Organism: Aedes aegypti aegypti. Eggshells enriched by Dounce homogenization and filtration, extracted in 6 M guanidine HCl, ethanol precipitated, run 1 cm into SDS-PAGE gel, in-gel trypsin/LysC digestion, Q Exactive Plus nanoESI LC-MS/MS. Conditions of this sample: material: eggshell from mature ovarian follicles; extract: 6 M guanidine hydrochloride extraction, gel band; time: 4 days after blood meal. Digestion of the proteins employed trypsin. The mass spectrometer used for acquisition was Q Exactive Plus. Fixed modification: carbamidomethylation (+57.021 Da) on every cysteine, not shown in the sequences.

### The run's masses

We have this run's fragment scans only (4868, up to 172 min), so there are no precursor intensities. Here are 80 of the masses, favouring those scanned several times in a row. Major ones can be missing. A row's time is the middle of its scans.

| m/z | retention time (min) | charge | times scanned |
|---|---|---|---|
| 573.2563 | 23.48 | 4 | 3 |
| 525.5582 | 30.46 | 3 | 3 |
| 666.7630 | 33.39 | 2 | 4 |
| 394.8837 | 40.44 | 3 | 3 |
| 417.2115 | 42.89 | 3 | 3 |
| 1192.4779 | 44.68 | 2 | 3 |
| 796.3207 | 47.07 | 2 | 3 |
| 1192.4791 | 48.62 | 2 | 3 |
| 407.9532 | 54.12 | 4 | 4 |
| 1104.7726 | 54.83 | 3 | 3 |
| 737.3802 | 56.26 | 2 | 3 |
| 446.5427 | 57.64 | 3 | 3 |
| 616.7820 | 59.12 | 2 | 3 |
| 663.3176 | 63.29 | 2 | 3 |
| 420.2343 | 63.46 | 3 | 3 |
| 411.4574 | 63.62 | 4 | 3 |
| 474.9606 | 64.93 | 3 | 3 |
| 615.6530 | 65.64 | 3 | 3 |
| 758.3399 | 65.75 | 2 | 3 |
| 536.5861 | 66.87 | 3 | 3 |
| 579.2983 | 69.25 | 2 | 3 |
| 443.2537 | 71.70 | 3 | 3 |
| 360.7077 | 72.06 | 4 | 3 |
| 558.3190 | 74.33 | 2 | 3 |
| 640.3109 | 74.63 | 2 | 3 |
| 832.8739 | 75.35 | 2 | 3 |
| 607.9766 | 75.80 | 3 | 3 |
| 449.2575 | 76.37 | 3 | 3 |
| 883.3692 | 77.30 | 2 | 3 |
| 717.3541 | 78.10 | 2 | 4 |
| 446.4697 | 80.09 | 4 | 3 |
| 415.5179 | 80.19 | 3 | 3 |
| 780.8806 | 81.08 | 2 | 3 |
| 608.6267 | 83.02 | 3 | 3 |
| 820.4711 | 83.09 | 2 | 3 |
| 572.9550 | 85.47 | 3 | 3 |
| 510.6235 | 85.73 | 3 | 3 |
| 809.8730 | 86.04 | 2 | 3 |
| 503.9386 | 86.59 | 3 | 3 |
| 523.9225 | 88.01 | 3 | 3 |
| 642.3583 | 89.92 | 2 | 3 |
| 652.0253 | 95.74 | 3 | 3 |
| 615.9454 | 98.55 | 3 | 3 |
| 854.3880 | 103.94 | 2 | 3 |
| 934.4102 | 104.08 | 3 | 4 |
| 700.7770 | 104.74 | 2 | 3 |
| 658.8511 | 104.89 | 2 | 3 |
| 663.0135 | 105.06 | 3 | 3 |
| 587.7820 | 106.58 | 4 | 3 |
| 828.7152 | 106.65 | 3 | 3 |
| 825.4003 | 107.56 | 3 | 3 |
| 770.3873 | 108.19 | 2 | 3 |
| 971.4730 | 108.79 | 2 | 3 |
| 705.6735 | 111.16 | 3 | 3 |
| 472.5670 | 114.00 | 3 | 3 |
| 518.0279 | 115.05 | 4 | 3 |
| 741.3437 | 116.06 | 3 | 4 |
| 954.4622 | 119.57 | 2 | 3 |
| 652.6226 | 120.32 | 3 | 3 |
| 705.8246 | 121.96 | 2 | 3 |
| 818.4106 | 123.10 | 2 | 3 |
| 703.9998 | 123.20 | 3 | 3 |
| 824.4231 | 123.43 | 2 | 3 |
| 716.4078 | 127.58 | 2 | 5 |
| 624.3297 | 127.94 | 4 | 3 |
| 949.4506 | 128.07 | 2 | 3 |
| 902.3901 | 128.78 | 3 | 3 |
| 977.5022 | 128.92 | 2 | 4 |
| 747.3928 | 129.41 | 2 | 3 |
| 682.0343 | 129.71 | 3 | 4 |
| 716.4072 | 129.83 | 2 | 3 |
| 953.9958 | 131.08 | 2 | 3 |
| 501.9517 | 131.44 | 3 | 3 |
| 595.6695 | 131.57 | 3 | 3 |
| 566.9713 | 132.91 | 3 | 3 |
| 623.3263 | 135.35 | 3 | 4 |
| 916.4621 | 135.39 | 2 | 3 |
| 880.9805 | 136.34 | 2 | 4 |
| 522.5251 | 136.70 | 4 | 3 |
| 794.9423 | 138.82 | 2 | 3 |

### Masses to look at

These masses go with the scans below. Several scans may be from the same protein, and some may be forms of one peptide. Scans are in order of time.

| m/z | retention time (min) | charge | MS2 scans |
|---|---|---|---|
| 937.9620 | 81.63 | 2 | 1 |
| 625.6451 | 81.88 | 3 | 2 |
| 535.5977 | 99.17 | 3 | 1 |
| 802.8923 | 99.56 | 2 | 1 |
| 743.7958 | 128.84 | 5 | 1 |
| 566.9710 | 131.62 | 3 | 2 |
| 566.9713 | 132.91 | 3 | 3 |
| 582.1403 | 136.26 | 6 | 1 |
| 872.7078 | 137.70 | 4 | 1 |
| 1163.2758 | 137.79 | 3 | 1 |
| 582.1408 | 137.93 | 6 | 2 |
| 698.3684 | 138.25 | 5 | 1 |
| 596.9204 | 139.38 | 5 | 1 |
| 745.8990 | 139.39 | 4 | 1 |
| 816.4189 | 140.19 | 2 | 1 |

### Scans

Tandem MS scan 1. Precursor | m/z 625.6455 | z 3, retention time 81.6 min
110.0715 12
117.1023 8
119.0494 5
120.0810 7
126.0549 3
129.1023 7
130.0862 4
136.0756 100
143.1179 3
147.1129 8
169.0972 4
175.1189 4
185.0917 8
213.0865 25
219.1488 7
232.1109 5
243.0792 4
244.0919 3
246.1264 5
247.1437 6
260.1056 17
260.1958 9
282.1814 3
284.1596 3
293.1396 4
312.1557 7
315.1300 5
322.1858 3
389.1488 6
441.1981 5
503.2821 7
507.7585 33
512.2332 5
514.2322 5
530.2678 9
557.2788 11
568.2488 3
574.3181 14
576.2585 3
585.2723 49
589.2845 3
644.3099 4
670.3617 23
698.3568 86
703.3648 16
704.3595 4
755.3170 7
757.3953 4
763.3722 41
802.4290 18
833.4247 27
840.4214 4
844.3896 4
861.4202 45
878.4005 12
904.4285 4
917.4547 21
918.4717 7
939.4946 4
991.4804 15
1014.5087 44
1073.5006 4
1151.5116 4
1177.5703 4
Best match: NRENALYPDVEANELK - high
Explained peaks: 129.10 is y_1-H2O+ | 130.09 is y_1-NH3+ | 136.08 is immonium Y | 147.11 is y_1+ | 185.09 is int. PD-CO | 213.09 is int. PD | 244.09 is int. EN | 260.20 is y_2+ | 293.14 is b_5++ | 312.16 is int. PDV | 315.13 is int. ENA | 441.20 is int. PDVE | 503.28 is y_4+ | 507.76 is y_9++ | 512.23 is int. PDVEA | 514.23 is b_4+ | 557.28 is a_5+ | 568.25 is b_5-NH3+ | 574.32 is y_5+ | 585.27 is b_5+ | 589.28 is y_10++ | 670.36 is a_6+ | 698.36 is b_6+ | 703.36 is y_6+ | 802.43 is y_7+ | 833.42 is a_7+ | 844.39 is b_7-NH3+ | 861.42 is b_7+ | 917.45 is y_8+ | 1014.51 is y_9+ | 1073.50 is b_9+ | 1177.57 is y_10+

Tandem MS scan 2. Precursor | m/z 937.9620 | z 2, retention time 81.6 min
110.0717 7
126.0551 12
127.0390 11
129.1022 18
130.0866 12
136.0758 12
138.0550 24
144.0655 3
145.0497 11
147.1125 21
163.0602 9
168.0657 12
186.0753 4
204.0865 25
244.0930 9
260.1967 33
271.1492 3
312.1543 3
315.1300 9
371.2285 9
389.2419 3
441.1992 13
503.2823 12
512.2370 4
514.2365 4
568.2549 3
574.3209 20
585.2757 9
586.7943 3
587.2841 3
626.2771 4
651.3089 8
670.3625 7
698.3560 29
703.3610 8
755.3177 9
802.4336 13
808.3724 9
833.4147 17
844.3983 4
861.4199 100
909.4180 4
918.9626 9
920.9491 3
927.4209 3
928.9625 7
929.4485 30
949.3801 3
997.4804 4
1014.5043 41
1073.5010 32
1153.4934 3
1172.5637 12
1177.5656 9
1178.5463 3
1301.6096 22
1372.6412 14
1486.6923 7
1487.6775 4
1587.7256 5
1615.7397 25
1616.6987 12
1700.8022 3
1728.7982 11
The same neutral mass as scan 1, at another charge and at about the same time. Recurring here: scan 1's y_1+, y_2+, y_4+, y_5+, y_6+, y_7+, y_9+ and y_10+.
Best match: NRENALYPDVEANELK - high
Explained peaks: 129.10 is y_1-H2O+ | 130.09 is y_1-NH3+ | 136.08 is immonium Y | 147.11 is y_1+ | 244.09 is int. EN | 260.20 is y_2+ | 271.15 is b_2+ | 312.15 is int. PDV | 315.13 is int. ENA | 371.23 is y_3-H2O+ | 389.24 is y_3+ | 441.20 is int. PDVE | 503.28 is y_4+ | 512.24 is int. PDVEA | 514.24 is b_4+ | 568.25 is b_5-NH3+ | 574.32 is y_5+ | 585.28 is b_5+ | 586.79 is b_10++ | 626.28 is int. PDVEAN | 651.31 is b_11++ | 670.36 is a_6+ | 698.36 is b_6+ | 703.36 is y_6+ | 802.43 is y_7+ | 808.37 is b_14++ | 844.40 is b_7-NH3+ | 861.42 is b_7+ | 928.96 is prec-H2O++ | 929.45 is prec-NH3++ | 997.48 is y_9-NH3+ | 1014.50 is y_9+ | 1073.50 is b_9+ | 1172.56 is b_10+ | 1177.57 is y_10+ | 1301.61 is b_11+ | 1372.64 is b_12+ | 1486.69 is b_13+ | 1587.73 is y_14-NH3+ | 1615.74 is b_14+ | 1728.80 is b_15+

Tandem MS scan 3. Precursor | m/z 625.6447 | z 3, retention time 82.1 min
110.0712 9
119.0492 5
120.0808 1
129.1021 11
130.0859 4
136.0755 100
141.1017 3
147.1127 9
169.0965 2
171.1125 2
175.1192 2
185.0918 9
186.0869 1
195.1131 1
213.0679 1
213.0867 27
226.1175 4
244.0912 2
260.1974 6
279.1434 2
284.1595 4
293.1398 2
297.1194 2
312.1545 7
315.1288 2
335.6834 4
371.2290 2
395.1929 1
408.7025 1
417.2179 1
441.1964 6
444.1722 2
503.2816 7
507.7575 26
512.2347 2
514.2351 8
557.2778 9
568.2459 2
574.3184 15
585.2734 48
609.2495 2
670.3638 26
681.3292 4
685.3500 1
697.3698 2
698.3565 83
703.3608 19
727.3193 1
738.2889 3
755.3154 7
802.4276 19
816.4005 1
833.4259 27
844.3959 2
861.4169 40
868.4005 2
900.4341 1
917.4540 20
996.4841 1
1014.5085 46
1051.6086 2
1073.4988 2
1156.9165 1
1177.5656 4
The same precursor as scan 1. Recurring here: scan 1's y_4+, y_5+, y_6+, y_7+, y_8+, y_9+, y_9++ and y_10+.
Best match: NRENALYPDVEANELK - high
Explained peaks: 129.10 is y_1-H2O+ | 130.09 is y_1-NH3+ | 136.08 is immonium Y | 147.11 is y_1+ | 185.09 is int. PD-CO | 186.09 is int. NA | 213.09 is int. PD | 244.09 is int. EN | 260.20 is y_2+ | 293.14 is b_5++ | 297.12 is int. ENA-H2O | 312.15 is int. PDV | 315.13 is int. ENA | 371.23 is y_3-H2O+ | 441.20 is int. PDVE | 444.17 is int. EANE | 503.28 is y_4+ | 507.76 is y_9++ | 512.23 is int. PDVEA | 514.24 is b_4+ | 557.28 is a_5+ | 568.25 is b_5-NH3+ | 574.32 is y_5+ | 585.27 is b_5+ | 670.36 is a_6+ | 681.33 is b_6-NH3+ | 685.35 is y_6-H2O+ | 698.36 is b_6+ | 703.36 is y_6+ | 802.43 is y_7+ | 833.43 is a_7+ | 844.40 is b_7-NH3+ | 861.42 is b_7+ | 900.43 is y_8-NH3+ | 917.45 is y_8+ | 1014.51 is y_9+ | 1073.50 is b_9+ | 1177.57 is y_10+

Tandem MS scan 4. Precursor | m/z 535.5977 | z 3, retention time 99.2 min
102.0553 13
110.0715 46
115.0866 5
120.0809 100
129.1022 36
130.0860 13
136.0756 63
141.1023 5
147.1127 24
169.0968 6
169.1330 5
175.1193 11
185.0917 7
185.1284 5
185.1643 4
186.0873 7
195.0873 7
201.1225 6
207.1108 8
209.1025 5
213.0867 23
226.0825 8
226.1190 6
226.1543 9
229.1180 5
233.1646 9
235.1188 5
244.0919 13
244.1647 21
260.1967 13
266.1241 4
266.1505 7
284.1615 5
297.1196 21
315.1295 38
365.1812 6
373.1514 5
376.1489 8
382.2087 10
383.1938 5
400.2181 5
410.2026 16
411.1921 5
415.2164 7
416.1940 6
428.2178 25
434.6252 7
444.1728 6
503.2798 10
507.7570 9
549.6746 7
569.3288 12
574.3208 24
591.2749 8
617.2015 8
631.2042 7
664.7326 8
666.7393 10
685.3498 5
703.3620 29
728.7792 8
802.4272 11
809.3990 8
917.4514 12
Relative to scan 2, this peptide measures about 270.14 Da lighter. The peaks in common include scan 2's y_1+, y_2+, y_4+, y_5+, y_6+ and y_7+. Shifted by that mass: that scan's b_4+ to 244.09 (b_2+ here), b_5+ to 315.13 (b_3+ here), b_6+ to 428.22 (b_4+ here), b_7+ to 591.27 (b_5+ here).
Best match: ENALYPDVEANELK - high
Explained peaks: 102.06 is a_1+ | 129.10 is y_1-H2O+ | 130.09 is y_1-NH3+ | 136.08 is immonium Y | 147.11 is y_1+ | 185.09 is int. PD-CO | 185.13 is int. AL | 186.09 is int. NA | 201.12 is int. VE-CO | 213.09 is int. PD | 226.08 is b_2-H2O+ | 229.12 is int. VE | 244.09 is b_2+ | 260.20 is y_2+ | 297.12 is b_3-H2O+ | 315.13 is b_3+ | 376.15 is int. YPD | 400.22 is a_4+ | 410.20 is b_4-H2O+ | 411.19 is b_4-NH3+ | 428.22 is b_4+ | 444.17 is int. EANE | 503.28 is y_4+ | 507.76 is y_9++ | 574.32 is y_5+ | 591.27 is b_5+ | 685.35 is y_6-H2O+ | 703.36 is y_6+ | 802.43 is y_7+ | 917.45 is y_8+

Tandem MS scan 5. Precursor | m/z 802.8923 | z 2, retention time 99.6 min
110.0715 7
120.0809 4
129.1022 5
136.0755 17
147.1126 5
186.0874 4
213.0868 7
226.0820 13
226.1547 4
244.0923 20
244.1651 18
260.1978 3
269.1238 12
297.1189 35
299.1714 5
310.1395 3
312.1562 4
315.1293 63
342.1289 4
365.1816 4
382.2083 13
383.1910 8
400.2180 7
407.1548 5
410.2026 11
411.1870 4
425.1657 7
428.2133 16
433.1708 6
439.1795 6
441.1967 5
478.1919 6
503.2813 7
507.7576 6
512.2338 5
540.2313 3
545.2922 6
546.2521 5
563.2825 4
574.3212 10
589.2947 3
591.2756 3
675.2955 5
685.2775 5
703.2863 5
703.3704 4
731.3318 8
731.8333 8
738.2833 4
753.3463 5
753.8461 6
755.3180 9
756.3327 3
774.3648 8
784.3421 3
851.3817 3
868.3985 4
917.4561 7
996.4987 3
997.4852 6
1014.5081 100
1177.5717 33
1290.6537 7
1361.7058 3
The same neutral mass as scan 4, in a different charge state and at about the same time. Recurring here: that scan's b_4+, b_5+, y_1+, y_2+, y_4+, y_5+, y_8+ and y_9++.
Best match: ENALYPDVEANELK - high
Explained peaks: 129.10 is y_1-H2O+ | 136.08 is immonium Y | 147.11 is y_1+ | 186.09 is int. NA | 213.09 is int. PD | 226.08 is b_2-H2O+ | 244.09 is b_2+ | 260.20 is y_2+ | 297.12 is b_3-H2O+ | 299.17 is int. NAL | 312.16 is int. PDV | 315.13 is b_3+ | 400.22 is a_4+ | 410.20 is b_4-H2O+ | 411.19 is b_4-NH3+ | 428.21 is b_4+ | 441.20 is int. PDVE | 503.28 is y_4+ | 507.76 is y_9++ | 512.23 is int. PDVEA | 563.28 is a_5+ | 574.32 is y_5+ | 589.29 is y_10++ | 591.28 is b_5+ | 917.46 is y_8+ | 996.50 is y_9-H2O+ | 997.49 is y_9-NH3+ | 1014.51 is y_9+ | 1177.57 is y_10+ | 1290.65 is y_11+

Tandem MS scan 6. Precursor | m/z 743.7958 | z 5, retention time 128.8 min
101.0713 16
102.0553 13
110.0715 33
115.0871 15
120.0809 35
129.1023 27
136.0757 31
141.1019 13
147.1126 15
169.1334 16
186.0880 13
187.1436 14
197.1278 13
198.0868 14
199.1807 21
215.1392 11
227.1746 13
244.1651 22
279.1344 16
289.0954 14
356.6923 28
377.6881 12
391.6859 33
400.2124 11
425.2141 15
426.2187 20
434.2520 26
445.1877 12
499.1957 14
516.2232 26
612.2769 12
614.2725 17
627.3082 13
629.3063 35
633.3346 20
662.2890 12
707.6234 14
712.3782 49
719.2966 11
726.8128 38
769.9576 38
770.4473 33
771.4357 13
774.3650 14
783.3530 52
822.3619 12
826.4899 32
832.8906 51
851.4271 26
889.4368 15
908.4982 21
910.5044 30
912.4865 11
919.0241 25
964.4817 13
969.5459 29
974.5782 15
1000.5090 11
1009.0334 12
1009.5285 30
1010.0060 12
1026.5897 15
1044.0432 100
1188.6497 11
Best match: ARSEYKDTDQEELVLTGQISLNHLHVDHLLLK - fairly high
Explained peaks: 101.07 is immonium Q | 102.06 is immonium E | 110.07 is immonium H | 129.10 is y_1-H2O+ | 136.08 is immonium Y | 147.11 is y_1+ | 187.14 is y_3++ | 662.29 is b_11++ | 726.81 is b_12++ | 783.35 is b_13++ | 826.49 is y_14++ | 832.89 is b_14++ | 889.44 is b_15++ | 910.50 is y_16-NH3++ | 919.02 is y_16++ | 969.55 is y_17++ | 974.58 is y_8+

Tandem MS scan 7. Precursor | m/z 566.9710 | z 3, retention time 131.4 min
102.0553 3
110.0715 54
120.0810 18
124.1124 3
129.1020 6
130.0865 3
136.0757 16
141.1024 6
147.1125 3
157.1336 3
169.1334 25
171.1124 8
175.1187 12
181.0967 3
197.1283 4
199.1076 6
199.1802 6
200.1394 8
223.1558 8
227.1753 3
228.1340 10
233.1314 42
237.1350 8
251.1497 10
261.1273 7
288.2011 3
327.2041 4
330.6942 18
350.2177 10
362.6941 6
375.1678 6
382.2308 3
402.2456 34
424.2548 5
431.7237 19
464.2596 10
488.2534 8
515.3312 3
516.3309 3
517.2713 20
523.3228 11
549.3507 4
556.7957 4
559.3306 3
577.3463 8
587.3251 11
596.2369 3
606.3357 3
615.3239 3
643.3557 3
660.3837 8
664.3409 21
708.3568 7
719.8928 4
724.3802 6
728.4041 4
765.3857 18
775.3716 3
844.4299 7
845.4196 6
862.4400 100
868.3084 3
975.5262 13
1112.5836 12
Best match: M(+15.99)INLVHLPTFDNLR - high
Explained peaks: 110.07 is immonium H | 120.08 is immonium F | 171.11 is int. PT-CO | 175.12 is y_1+ | 181.10 is int. PT-H2O | 197.13 is b_2-CH4SO+ | 199.11 is int. PT | 200.14 is int. IN-CO | 223.16 is int. HL-CO | 228.13 is int. IN | 233.13 is a_2+ | 237.14 is int. VH | 251.15 is int. HL | 261.13 is b_2+ | 288.20 is y_2+ | 327.20 is int. NLV | 350.22 is int. LVH | 362.69 is b_6++ | 375.17 is b_3+ | 402.25 is y_3+ | 424.25 is b_4-CH4SO+ | 431.72 is y_7++ | 464.26 is int. NLVH | 488.25 is b_4+ | 517.27 is y_4+ | 523.32 is b_5-CH4SO+ | 556.80 is y_9++ | 559.33 is a_5+ | 587.33 is b_5+ | 606.34 is y_10++ | 660.38 is b_6-CH4SO+ | 664.34 is y_5+ | 719.89 is y_12++ | 724.38 is b_6+ | 765.39 is y_6+ | 844.43 is y_7-H2O+ | 845.42 is y_7-NH3+ | 862.44 is y_7+ | 975.53 is y_8+ | 1112.58 is y_9+

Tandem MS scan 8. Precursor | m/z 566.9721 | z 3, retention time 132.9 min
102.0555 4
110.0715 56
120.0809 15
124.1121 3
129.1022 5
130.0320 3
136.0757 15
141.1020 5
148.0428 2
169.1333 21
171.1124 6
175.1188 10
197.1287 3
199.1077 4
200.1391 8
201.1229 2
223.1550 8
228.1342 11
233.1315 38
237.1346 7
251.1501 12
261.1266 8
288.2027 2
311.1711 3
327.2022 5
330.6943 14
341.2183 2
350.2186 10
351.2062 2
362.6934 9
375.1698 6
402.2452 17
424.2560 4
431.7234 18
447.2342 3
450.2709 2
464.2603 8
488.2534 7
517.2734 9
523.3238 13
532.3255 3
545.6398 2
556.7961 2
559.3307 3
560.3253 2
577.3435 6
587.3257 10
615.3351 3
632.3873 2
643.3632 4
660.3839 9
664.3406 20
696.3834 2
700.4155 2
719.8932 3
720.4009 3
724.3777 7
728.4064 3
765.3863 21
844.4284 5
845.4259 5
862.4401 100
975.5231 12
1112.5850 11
Same precursor as scan 7, but 2 min later. Recurring here: scan 7's y_5+, y_6+, y_7+, y_7++, y_8+, y_9+, y_9++ and y_12++.
Best match: M(+15.99)INLVHLPTFDNLR - high
Explained peaks: 110.07 is immonium H | 120.08 is immonium F | 171.11 is int. PT-CO | 175.12 is y_1+ | 197.13 is b_2-CH4SO+ | 199.11 is int. PT | 200.14 is int. IN-CO | 223.16 is int. HL-CO | 228.13 is int. IN | 233.13 is a_2+ | 237.13 is int. VH | 251.15 is int. HL | 261.13 is b_2+ | 288.20 is y_2+ | 311.17 is b_3-CH4SO+ | 327.20 is int. NLV | 341.22 is int. INL | 350.22 is int. LVH | 362.69 is b_6++ | 375.17 is b_3+ | 402.25 is y_3+ | 424.26 is b_4-CH4SO+ | 431.72 is y_7++ | 464.26 is int. NLVH | 488.25 is b_4+ | 517.27 is y_4+ | 523.32 is b_5-CH4SO+ | 545.64 is prec-CH4SO+++ | 556.80 is y_9++ | 559.33 is a_5+ | 587.33 is b_5+ | 660.38 is b_6-CH4SO+ | 664.34 is y_5+ | 696.38 is a_6+ | 719.89 is y_12++ | 720.40 is y_12++ isotope | 724.38 is b_6+ | 765.39 is y_6+ | 844.43 is y_7-H2O+ | 845.43 is y_7-H2O+ isotope | 862.44 is y_7+ | 975.52 is y_8+ | 1112.59 is y_9+

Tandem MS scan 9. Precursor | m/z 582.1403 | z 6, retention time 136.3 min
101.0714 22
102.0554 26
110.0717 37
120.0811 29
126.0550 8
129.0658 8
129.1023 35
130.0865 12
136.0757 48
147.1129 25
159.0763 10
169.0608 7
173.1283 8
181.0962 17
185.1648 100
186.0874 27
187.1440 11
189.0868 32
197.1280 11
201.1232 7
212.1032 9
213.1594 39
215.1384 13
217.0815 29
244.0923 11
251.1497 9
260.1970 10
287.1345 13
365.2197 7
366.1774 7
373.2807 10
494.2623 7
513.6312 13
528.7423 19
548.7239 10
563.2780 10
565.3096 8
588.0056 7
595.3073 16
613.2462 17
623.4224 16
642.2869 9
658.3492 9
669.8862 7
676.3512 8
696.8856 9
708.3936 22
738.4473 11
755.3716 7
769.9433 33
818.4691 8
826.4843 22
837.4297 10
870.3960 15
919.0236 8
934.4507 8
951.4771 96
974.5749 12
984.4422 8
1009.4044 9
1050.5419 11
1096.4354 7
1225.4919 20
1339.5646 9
Relative to scan 6, this peptide measures about 227.14 Da lighter. Recurring here: that scan's y_1+, y_3++, y_8+, y_14++ and y_16++. Shifted by that mass, divided by the ion's charge: that scan's b_11++ to 548.72 (b_9++ here), b_12++ to 613.25 (b_10++ here).
Best match: SEYKDTDQEELVLTGQISLNHLHVDHLLLK - fairly high
Explained peaks: 101.07 is immonium Q | 102.06 is immonium E | 110.07 is immonium H | 129.10 is y_1-H2O+ | 130.09 is y_1-NH3+ | 136.08 is immonium Y | 147.11 is y_1+ | 187.14 is y_3++ | 189.09 is a_2+ | 217.08 is b_2+ | 260.20 is y_2+ | 287.13 is int. TGQ | 366.18 is int. DHL | 373.28 is y_3+ | 513.63 is y_13+++ | 548.72 is b_9++ | 613.25 is b_10++ | 623.42 is y_5+ | 669.89 is y_11++ | 738.45 is y_6+ | 769.94 is y_13++ | 826.48 is y_14++ | 919.02 is y_16++ | 974.57 is y_8+ | 1096.44 is b_9+ | 1225.49 is b_10+

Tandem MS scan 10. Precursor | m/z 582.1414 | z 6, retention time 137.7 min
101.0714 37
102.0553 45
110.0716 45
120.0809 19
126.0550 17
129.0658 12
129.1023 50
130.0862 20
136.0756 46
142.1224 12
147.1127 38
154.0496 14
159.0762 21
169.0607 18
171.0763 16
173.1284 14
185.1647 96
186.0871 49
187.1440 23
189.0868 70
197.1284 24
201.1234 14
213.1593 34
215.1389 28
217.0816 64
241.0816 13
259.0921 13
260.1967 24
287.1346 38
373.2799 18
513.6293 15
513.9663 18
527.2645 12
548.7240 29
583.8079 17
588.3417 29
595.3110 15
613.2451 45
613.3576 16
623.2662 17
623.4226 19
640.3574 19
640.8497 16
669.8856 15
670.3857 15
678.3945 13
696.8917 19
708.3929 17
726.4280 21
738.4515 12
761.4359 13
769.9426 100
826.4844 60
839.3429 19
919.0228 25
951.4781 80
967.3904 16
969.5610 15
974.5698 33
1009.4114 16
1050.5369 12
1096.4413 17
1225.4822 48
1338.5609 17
Same precursor as scan 9. Shared peaks include that scan's y_5+, y_6+, y_8+, y_11++, y_13++, y_13+++, y_14++ and y_16++.
Best match: SEYKDTDQEELVLTGQISLNHLHVDHLLLK - high
Explained peaks: 101.07 is immonium Q | 102.06 is immonium E | 110.07 is immonium H | 129.10 is y_1-H2O+ | 130.09 is y_1-NH3+ | 136.08 is immonium Y | 147.11 is y_1+ | 159.08 is int. TG | 173.13 is int. IS-CO | 185.16 is int. LV-CO | 186.09 is int. GQ | 187.14 is y_3++ | 189.09 is a_2+ | 197.13 is int. LT-H2O | 201.12 is int. IS | 213.16 is int. LV | 215.14 is int. LT | 217.08 is b_2+ | 241.08 is int. EE-H2O | 259.09 is int. EE | 260.20 is y_2+ | 287.13 is int. TGQ | 373.28 is y_3+ | 513.63 is y_13+++ | 513.97 is y_13+++ isotope | 548.72 is b_9++ | 613.25 is b_10++ | 623.27 is b_5+ | 623.42 is y_5+ | 669.89 is y_11++ | 670.39 is y_11++ isotope | 726.43 is y_12++ | 738.45 is y_6+ | 761.44 is y_13-NH3++ | 769.94 is y_13++ | 826.48 is y_14++ | 839.34 is b_7+ | 919.02 is y_16++ | 967.39 is b_8+ | 974.57 is y_8+ | 1096.44 is b_9+ | 1225.48 is b_10+ | 1338.56 is b_11+

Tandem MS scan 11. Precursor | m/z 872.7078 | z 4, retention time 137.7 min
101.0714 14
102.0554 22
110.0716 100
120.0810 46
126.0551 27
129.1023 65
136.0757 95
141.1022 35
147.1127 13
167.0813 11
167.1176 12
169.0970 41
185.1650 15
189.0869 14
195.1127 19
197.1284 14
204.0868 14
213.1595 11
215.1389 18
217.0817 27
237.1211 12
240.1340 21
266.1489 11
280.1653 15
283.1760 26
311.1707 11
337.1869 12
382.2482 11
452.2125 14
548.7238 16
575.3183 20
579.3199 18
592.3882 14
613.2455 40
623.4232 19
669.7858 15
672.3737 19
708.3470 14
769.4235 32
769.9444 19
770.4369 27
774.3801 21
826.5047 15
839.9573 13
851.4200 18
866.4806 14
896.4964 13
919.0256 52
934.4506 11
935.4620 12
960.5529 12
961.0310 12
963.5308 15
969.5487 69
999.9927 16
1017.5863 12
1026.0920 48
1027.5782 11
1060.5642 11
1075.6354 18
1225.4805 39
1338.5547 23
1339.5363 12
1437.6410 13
The same neutral mass as scan 10, in a different charge state and at about the same time. Recurring here: scan 10's b_2+, b_9++, b_10+, b_10++, y_1+, y_5+, y_13++ and y_16++.
Best match: SEYKDTDQEELVLTGQISLNHLHVDHLLLK - fairly high
Explained peaks: 101.07 is immonium Q | 102.06 is immonium E | 110.07 is immonium H | 129.10 is y_1-H2O+ | 136.08 is immonium Y | 147.11 is y_1+ | 185.17 is int. LV-CO | 189.09 is a_2+ | 197.13 is int. LT-H2O | 213.16 is int. LV | 215.14 is int. LT | 217.08 is b_2+ | 548.72 is b_9++ | 613.25 is b_10++ | 623.42 is y_5+ | 669.79 is b_11++ | 769.94 is y_13++ | 919.03 is y_16++ | 960.55 is y_17-H2O++ | 961.03 is y_17-NH3++ | 969.55 is y_17++ | 1017.59 is y_18-NH3++ | 1026.09 is y_18++ | 1075.64 is y_19++ | 1225.48 is b_10+ | 1437.64 is b_12+

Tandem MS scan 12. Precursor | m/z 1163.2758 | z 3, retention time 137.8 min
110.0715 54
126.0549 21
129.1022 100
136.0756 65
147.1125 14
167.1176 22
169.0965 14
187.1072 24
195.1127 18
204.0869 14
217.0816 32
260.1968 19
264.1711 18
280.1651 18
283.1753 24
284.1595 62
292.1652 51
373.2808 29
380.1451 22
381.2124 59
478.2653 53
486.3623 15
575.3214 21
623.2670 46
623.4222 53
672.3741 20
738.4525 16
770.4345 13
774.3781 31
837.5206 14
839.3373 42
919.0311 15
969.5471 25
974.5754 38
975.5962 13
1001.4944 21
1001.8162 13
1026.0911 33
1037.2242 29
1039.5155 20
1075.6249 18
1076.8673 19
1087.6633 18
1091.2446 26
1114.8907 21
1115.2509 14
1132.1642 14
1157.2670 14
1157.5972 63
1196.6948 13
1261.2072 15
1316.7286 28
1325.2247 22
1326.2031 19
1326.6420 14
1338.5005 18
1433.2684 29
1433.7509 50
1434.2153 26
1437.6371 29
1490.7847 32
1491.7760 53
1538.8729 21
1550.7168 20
Same neutral mass as scan 10, in a different charge state and at about the same time. Recurring here: that scan's b_7+, y_1+, y_2+, y_3+, y_5+, y_6+, y_8+ and y_16++.
Best match: SEYKDTDQEELVLTGQISLNHLHVDHLLLK - high
Explained peaks: 110.07 is immonium H | 129.10 is y_1-H2O+ | 136.08 is immonium Y | 147.11 is y_1+ | 217.08 is b_2+ | 260.20 is y_2+ | 264.17 is int. YK-CO | 292.17 is int. YK | 373.28 is y_3+ | 380.15 is b_3+ | 486.36 is y_4+ | 623.27 is b_5+ | 623.42 is y_5+ | 738.45 is y_6+ | 837.52 is y_7+ | 839.34 is b_7+ | 919.03 is y_16++ | 969.55 is y_17++ | 974.58 is y_8+ | 1026.09 is y_18++ | 1075.62 is y_19++ | 1087.66 is y_9+ | 1091.24 is y_28+++ | 1132.16 is y_20++ | 1157.27 is prec-H2O+++ | 1157.60 is prec-NH3+++ | 1196.69 is y_21++ | 1261.21 is y_22++ | 1316.73 is y_23-NH3++ | 1325.22 is y_23++ | 1433.27 is y_25++ | 1437.64 is b_12+ | 1490.78 is y_26++ | 1538.87 is y_13+ | 1550.72 is b_13+

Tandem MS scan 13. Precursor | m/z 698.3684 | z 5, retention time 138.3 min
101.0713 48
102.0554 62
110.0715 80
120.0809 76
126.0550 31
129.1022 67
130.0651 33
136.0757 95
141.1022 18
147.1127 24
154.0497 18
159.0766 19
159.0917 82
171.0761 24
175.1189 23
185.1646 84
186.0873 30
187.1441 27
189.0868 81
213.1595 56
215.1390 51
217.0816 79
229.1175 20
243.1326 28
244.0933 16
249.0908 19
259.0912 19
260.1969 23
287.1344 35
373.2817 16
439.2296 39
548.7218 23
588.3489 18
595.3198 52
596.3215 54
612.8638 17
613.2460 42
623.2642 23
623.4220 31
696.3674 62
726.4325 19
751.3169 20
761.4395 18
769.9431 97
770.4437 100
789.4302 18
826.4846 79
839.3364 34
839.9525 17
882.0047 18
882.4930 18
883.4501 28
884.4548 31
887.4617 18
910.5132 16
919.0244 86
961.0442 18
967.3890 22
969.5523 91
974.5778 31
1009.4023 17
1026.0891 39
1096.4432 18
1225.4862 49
Same neutral mass as scan 12, at another charge and at about the same time. Recurring here: scan 12's y_1+, y_2+, y_3+, y_5+, y_8+, y_16++, y_17++ and y_18++.
Best match: SEYKDTDQEELVLTGQISLNHLHVDHLLLK - high
Explained peaks: 101.07 is immonium Q | 102.06 is immonium E | 110.07 is immonium H | 129.10 is y_1-H2O+ | 136.08 is immonium Y | 147.11 is y_1+ | 159.08 is int. TG | 185.16 is int. LV-CO | 186.09 is int. GQ | 187.14 is y_3++ | 189.09 is a_2+ | 213.16 is int. LV | 215.14 is int. LT | 217.08 is b_2+ | 243.13 is int. EL | 244.09 is int. DQ | 259.09 is int. EE | 260.20 is y_2+ | 287.13 is int. TGQ | 373.28 is y_3+ | 548.72 is b_9++ | 612.86 is y_10++ | 613.25 is b_10++ | 623.26 is b_5+ | 623.42 is y_5+ | 726.43 is y_12++ | 769.94 is y_13++ | 770.44 is y_13++ isotope | 826.48 is y_14++ | 839.34 is b_7+ | 882.00 is y_15-NH3++ | 910.51 is y_16-NH3++ | 919.02 is y_16++ | 961.04 is y_17-NH3++ | 969.55 is y_17++ | 974.58 is y_8+ | 1026.09 is y_18++ | 1096.44 is b_9+ | 1225.49 is b_10+

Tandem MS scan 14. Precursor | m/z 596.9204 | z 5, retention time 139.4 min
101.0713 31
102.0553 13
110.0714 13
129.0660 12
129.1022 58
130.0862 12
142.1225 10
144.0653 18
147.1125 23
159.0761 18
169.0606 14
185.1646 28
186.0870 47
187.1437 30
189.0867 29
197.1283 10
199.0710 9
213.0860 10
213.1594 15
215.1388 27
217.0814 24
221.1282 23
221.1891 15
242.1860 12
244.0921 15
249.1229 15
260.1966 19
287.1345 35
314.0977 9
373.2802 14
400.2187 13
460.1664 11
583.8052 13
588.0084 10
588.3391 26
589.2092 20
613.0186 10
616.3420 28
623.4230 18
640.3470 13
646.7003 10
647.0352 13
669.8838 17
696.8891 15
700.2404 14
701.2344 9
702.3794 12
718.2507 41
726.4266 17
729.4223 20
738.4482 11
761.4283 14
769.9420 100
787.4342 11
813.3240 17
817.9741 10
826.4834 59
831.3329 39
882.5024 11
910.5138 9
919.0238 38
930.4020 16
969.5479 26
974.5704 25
Compared with scan 9, this peptide measures about 507.23 Da lighter. Shared peaks include that scan's y_3++, y_5+, y_6+, y_8+, y_11++, y_13++, y_14++ and y_16++. Shifted by that mass: that scan's b_9+ to 589.21 (b_5+ here), b_10+ to 718.25 (b_6+ here).
Best match: DTDQEELVLTGQISLNHLHVDHLLLK - high
Explained peaks: 101.07 is immonium Q | 102.06 is immonium E | 110.07 is immonium H | 129.10 is y_1-H2O+ | 130.09 is y_1-NH3+ | 147.11 is y_1+ | 159.08 is int. TG | 185.16 is int. LV-CO | 186.09 is int. GQ | 187.14 is y_3++ | 189.09 is a_2+ | 197.13 is int. LT-H2O | 199.07 is b_2-H2O+ | 213.16 is int. LV | 215.14 is int. LT | 217.08 is b_2+ | 242.19 is y_2-H2O+ | 244.09 is int. DQ | 260.20 is y_2+ | 287.13 is int. TGQ | 314.10 is b_3-H2O+ | 373.28 is y_3+ | 400.22 is int. LTGQ | 460.17 is b_4+ | 589.21 is b_5+ | 613.02 is y_16+++ | 623.42 is y_5+ | 646.70 is y_17+++ | 647.04 is y_17+++ isotope | 669.88 is y_11++ | 700.24 is b_6-H2O+ | 718.25 is b_6+ | 726.43 is y_12++ | 738.45 is y_6+ | 761.43 is y_13-NH3++ | 769.94 is y_13++ | 813.32 is b_7-H2O+ | 817.97 is y_14-NH3++ | 826.48 is y_14++ | 831.33 is b_7+ | 910.51 is y_16-NH3++ | 919.02 is y_16++ | 930.40 is b_8+ | 969.55 is y_17++ | 974.57 is y_8+

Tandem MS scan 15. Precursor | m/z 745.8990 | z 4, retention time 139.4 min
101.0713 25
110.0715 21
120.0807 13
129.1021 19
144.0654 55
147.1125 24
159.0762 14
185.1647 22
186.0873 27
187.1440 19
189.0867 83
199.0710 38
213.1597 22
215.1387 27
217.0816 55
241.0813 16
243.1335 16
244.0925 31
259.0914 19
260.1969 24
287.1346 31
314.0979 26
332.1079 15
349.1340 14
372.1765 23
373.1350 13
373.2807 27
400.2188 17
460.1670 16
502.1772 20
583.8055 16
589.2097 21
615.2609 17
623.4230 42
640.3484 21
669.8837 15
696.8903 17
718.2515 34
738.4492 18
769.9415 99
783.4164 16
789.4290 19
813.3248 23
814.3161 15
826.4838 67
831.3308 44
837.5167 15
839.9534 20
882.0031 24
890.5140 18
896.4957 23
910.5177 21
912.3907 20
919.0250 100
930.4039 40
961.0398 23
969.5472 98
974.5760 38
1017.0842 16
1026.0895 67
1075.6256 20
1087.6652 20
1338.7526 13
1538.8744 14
Same neutral mass as scan 14, at another charge and at about the same time. The peaks in common include that scan's y_5+, y_6+, y_8+, y_11++, y_13++, y_14++, y_16++ and y_17++.
Best match: DTDQEELVLTGQISLNHLHVDHLLLK - high
Explained peaks: 101.07 is immonium Q | 110.07 is immonium H | 129.10 is y_1-H2O+ | 147.11 is y_1+ | 159.08 is int. TG | 185.16 is int. LV-CO | 186.09 is int. GQ | 187.14 is y_3++ | 189.09 is a_2+ | 199.07 is b_2-H2O+ | 213.16 is int. LV | 215.14 is int. LT | 217.08 is b_2+ | 241.08 is int. EE-H2O | 243.13 is int. EL | 244.09 is int. DQ | 259.09 is int. EE | 260.20 is y_2+ | 287.13 is int. TGQ | 314.10 is b_3-H2O+ | 332.11 is b_3+ | 372.18 is int. EEL | 373.14 is int. DQE | 373.28 is y_3+ | 400.22 is int. LTGQ | 460.17 is b_4+ | 502.18 is int. DQEE | 589.21 is b_5+ | 623.42 is y_5+ | 669.88 is y_11++ | 718.25 is b_6+ | 738.45 is y_6+ | 769.94 is y_13++ | 813.32 is b_7-H2O+ | 814.32 is b_7-NH3+ | 826.48 is y_14++ | 831.33 is b_7+ | 837.52 is y_7+ | 882.00 is y_15-NH3++ | 890.51 is y_15++ | 910.52 is y_16-NH3++ | 912.39 is b_8-H2O+ | 919.03 is y_16++ | 930.40 is b_8+ | 961.04 is y_17-NH3++ | 969.55 is y_17++ | 974.58 is y_8+ | 1017.08 is y_18-H2O++ | 1026.09 is y_18++ | 1075.63 is y_19++ | 1087.67 is y_9+ | 1338.75 is y_11+ | 1538.87 is y_13+

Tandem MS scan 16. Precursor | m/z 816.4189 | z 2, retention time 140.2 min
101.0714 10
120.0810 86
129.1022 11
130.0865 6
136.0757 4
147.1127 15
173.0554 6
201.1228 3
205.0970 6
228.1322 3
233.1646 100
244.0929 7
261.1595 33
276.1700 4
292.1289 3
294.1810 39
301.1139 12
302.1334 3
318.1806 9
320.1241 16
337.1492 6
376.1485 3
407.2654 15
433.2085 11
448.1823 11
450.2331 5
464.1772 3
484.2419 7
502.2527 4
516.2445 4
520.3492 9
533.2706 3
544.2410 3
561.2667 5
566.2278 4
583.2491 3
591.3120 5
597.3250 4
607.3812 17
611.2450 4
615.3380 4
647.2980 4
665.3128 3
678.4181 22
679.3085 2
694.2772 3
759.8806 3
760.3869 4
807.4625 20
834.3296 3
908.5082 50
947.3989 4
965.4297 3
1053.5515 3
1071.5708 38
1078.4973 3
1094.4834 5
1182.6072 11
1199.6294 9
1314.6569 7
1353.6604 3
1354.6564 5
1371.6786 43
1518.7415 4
Best match: LFGDQYTEASLIFK - high
Explained peaks: 101.07 is immonium Q | 120.08 is immonium F | 129.10 is y_1-H2O+ | 130.09 is y_1-NH3+ | 136.08 is immonium Y | 147.11 is y_1+ | 173.06 is int. GD | 201.12 is int. SL | 205.10 is int. FG | 233.16 is a_2+ | 244.09 is int. DQ | 261.16 is b_2+ | 276.17 is y_2-H2O+ | 292.13 is int. QY | 294.18 is y_2+ | 301.11 is int. GDQ | 302.13 is int. TEA | 318.18 is b_3+ | 320.12 is int. FGD | 407.27 is y_3+ | 433.21 is b_4+ | 448.18 is int. FGDQ | 464.18 is int. GDQY | 520.35 is y_4+ | 533.27 is a_5+ | 544.24 is b_5-NH3+ | 561.27 is b_5+ | 591.31 is y_10-H2O++ | 607.38 is y_5+ | 678.42 is y_6+ | 759.88 is y_13++ | 760.39 is y_13++ isotope | 807.46 is y_7+ | 908.51 is y_8+ | 1053.55 is y_9-H2O+ | 1071.57 is y_9+ | 1094.48 is b_10-H2O+ | 1182.61 is y_10-NH3+ | 1199.63 is y_10+ | 1314.66 is y_11+ | 1353.66 is y_12-H2O+ | 1354.66 is y_12-NH3+ | 1371.68 is y_12+ | 1518.74 is y_13+

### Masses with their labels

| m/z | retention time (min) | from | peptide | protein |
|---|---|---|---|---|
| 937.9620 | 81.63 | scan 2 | NRENALYPDVEANELK | AAEL008829-PA (A0A1S4FKP5) |
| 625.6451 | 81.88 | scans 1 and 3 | NRENALYPDVEANELK | AAEL008829-PA (A0A1S4FKP5) |
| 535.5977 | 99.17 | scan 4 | ENALYPDVEANELK | AAEL008829-PA (A0A1S4FKP5) |
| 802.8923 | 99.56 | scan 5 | ENALYPDVEANELK | AAEL008829-PA (A0A1S4FKP5) |
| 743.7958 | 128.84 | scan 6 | ARSEYKDTDQEELVLTGQISLNHLHVDHLLLK | AAEL008829-PA (A0A1S4FKP5) |
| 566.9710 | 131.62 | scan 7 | M(+15.99)INLVHLPTFDNLR | AAEL008829-PA (A0A1S4FKP5) |
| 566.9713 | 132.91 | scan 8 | M(+15.99)INLVHLPTFDNLR | AAEL008829-PA (A0A1S4FKP5) |
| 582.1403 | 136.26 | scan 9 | SEYKDTDQEELVLTGQISLNHLHVDHLLLK | AAEL008829-PA (A0A1S4FKP5) |
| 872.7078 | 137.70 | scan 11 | SEYKDTDQEELVLTGQISLNHLHVDHLLLK | AAEL008829-PA (A0A1S4FKP5) |
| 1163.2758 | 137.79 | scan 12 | SEYKDTDQEELVLTGQISLNHLHVDHLLLK | AAEL008829-PA (A0A1S4FKP5) |
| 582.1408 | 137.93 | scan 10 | SEYKDTDQEELVLTGQISLNHLHVDHLLLK | AAEL008829-PA (A0A1S4FKP5) |
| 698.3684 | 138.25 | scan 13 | SEYKDTDQEELVLTGQISLNHLHVDHLLLK | AAEL008829-PA (A0A1S4FKP5) |
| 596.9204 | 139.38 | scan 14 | DTDQEELVLTGQISLNHLHVDHLLLK | AAEL008829-PA (A0A1S4FKP5) |
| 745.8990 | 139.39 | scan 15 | DTDQEELVLTGQISLNHLHVDHLLLK | AAEL008829-PA (A0A1S4FKP5) |
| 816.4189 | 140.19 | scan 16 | LFGDQYTEASLIFK | AAEL008829-PA (A0A1S4FKP5) |

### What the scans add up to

- Scans 1, 2, 3, 4, 5, 6, 7, 8, 9, 10, 11, 12, 13, 14, 15 and 16: 7 peptides of AAEL008829-PA (AaeL_AAEL008829, A0A1S4FKP5). These scans cover residues 1070-1099, 1108-1139 and 1149-1162 of its 2198 residues.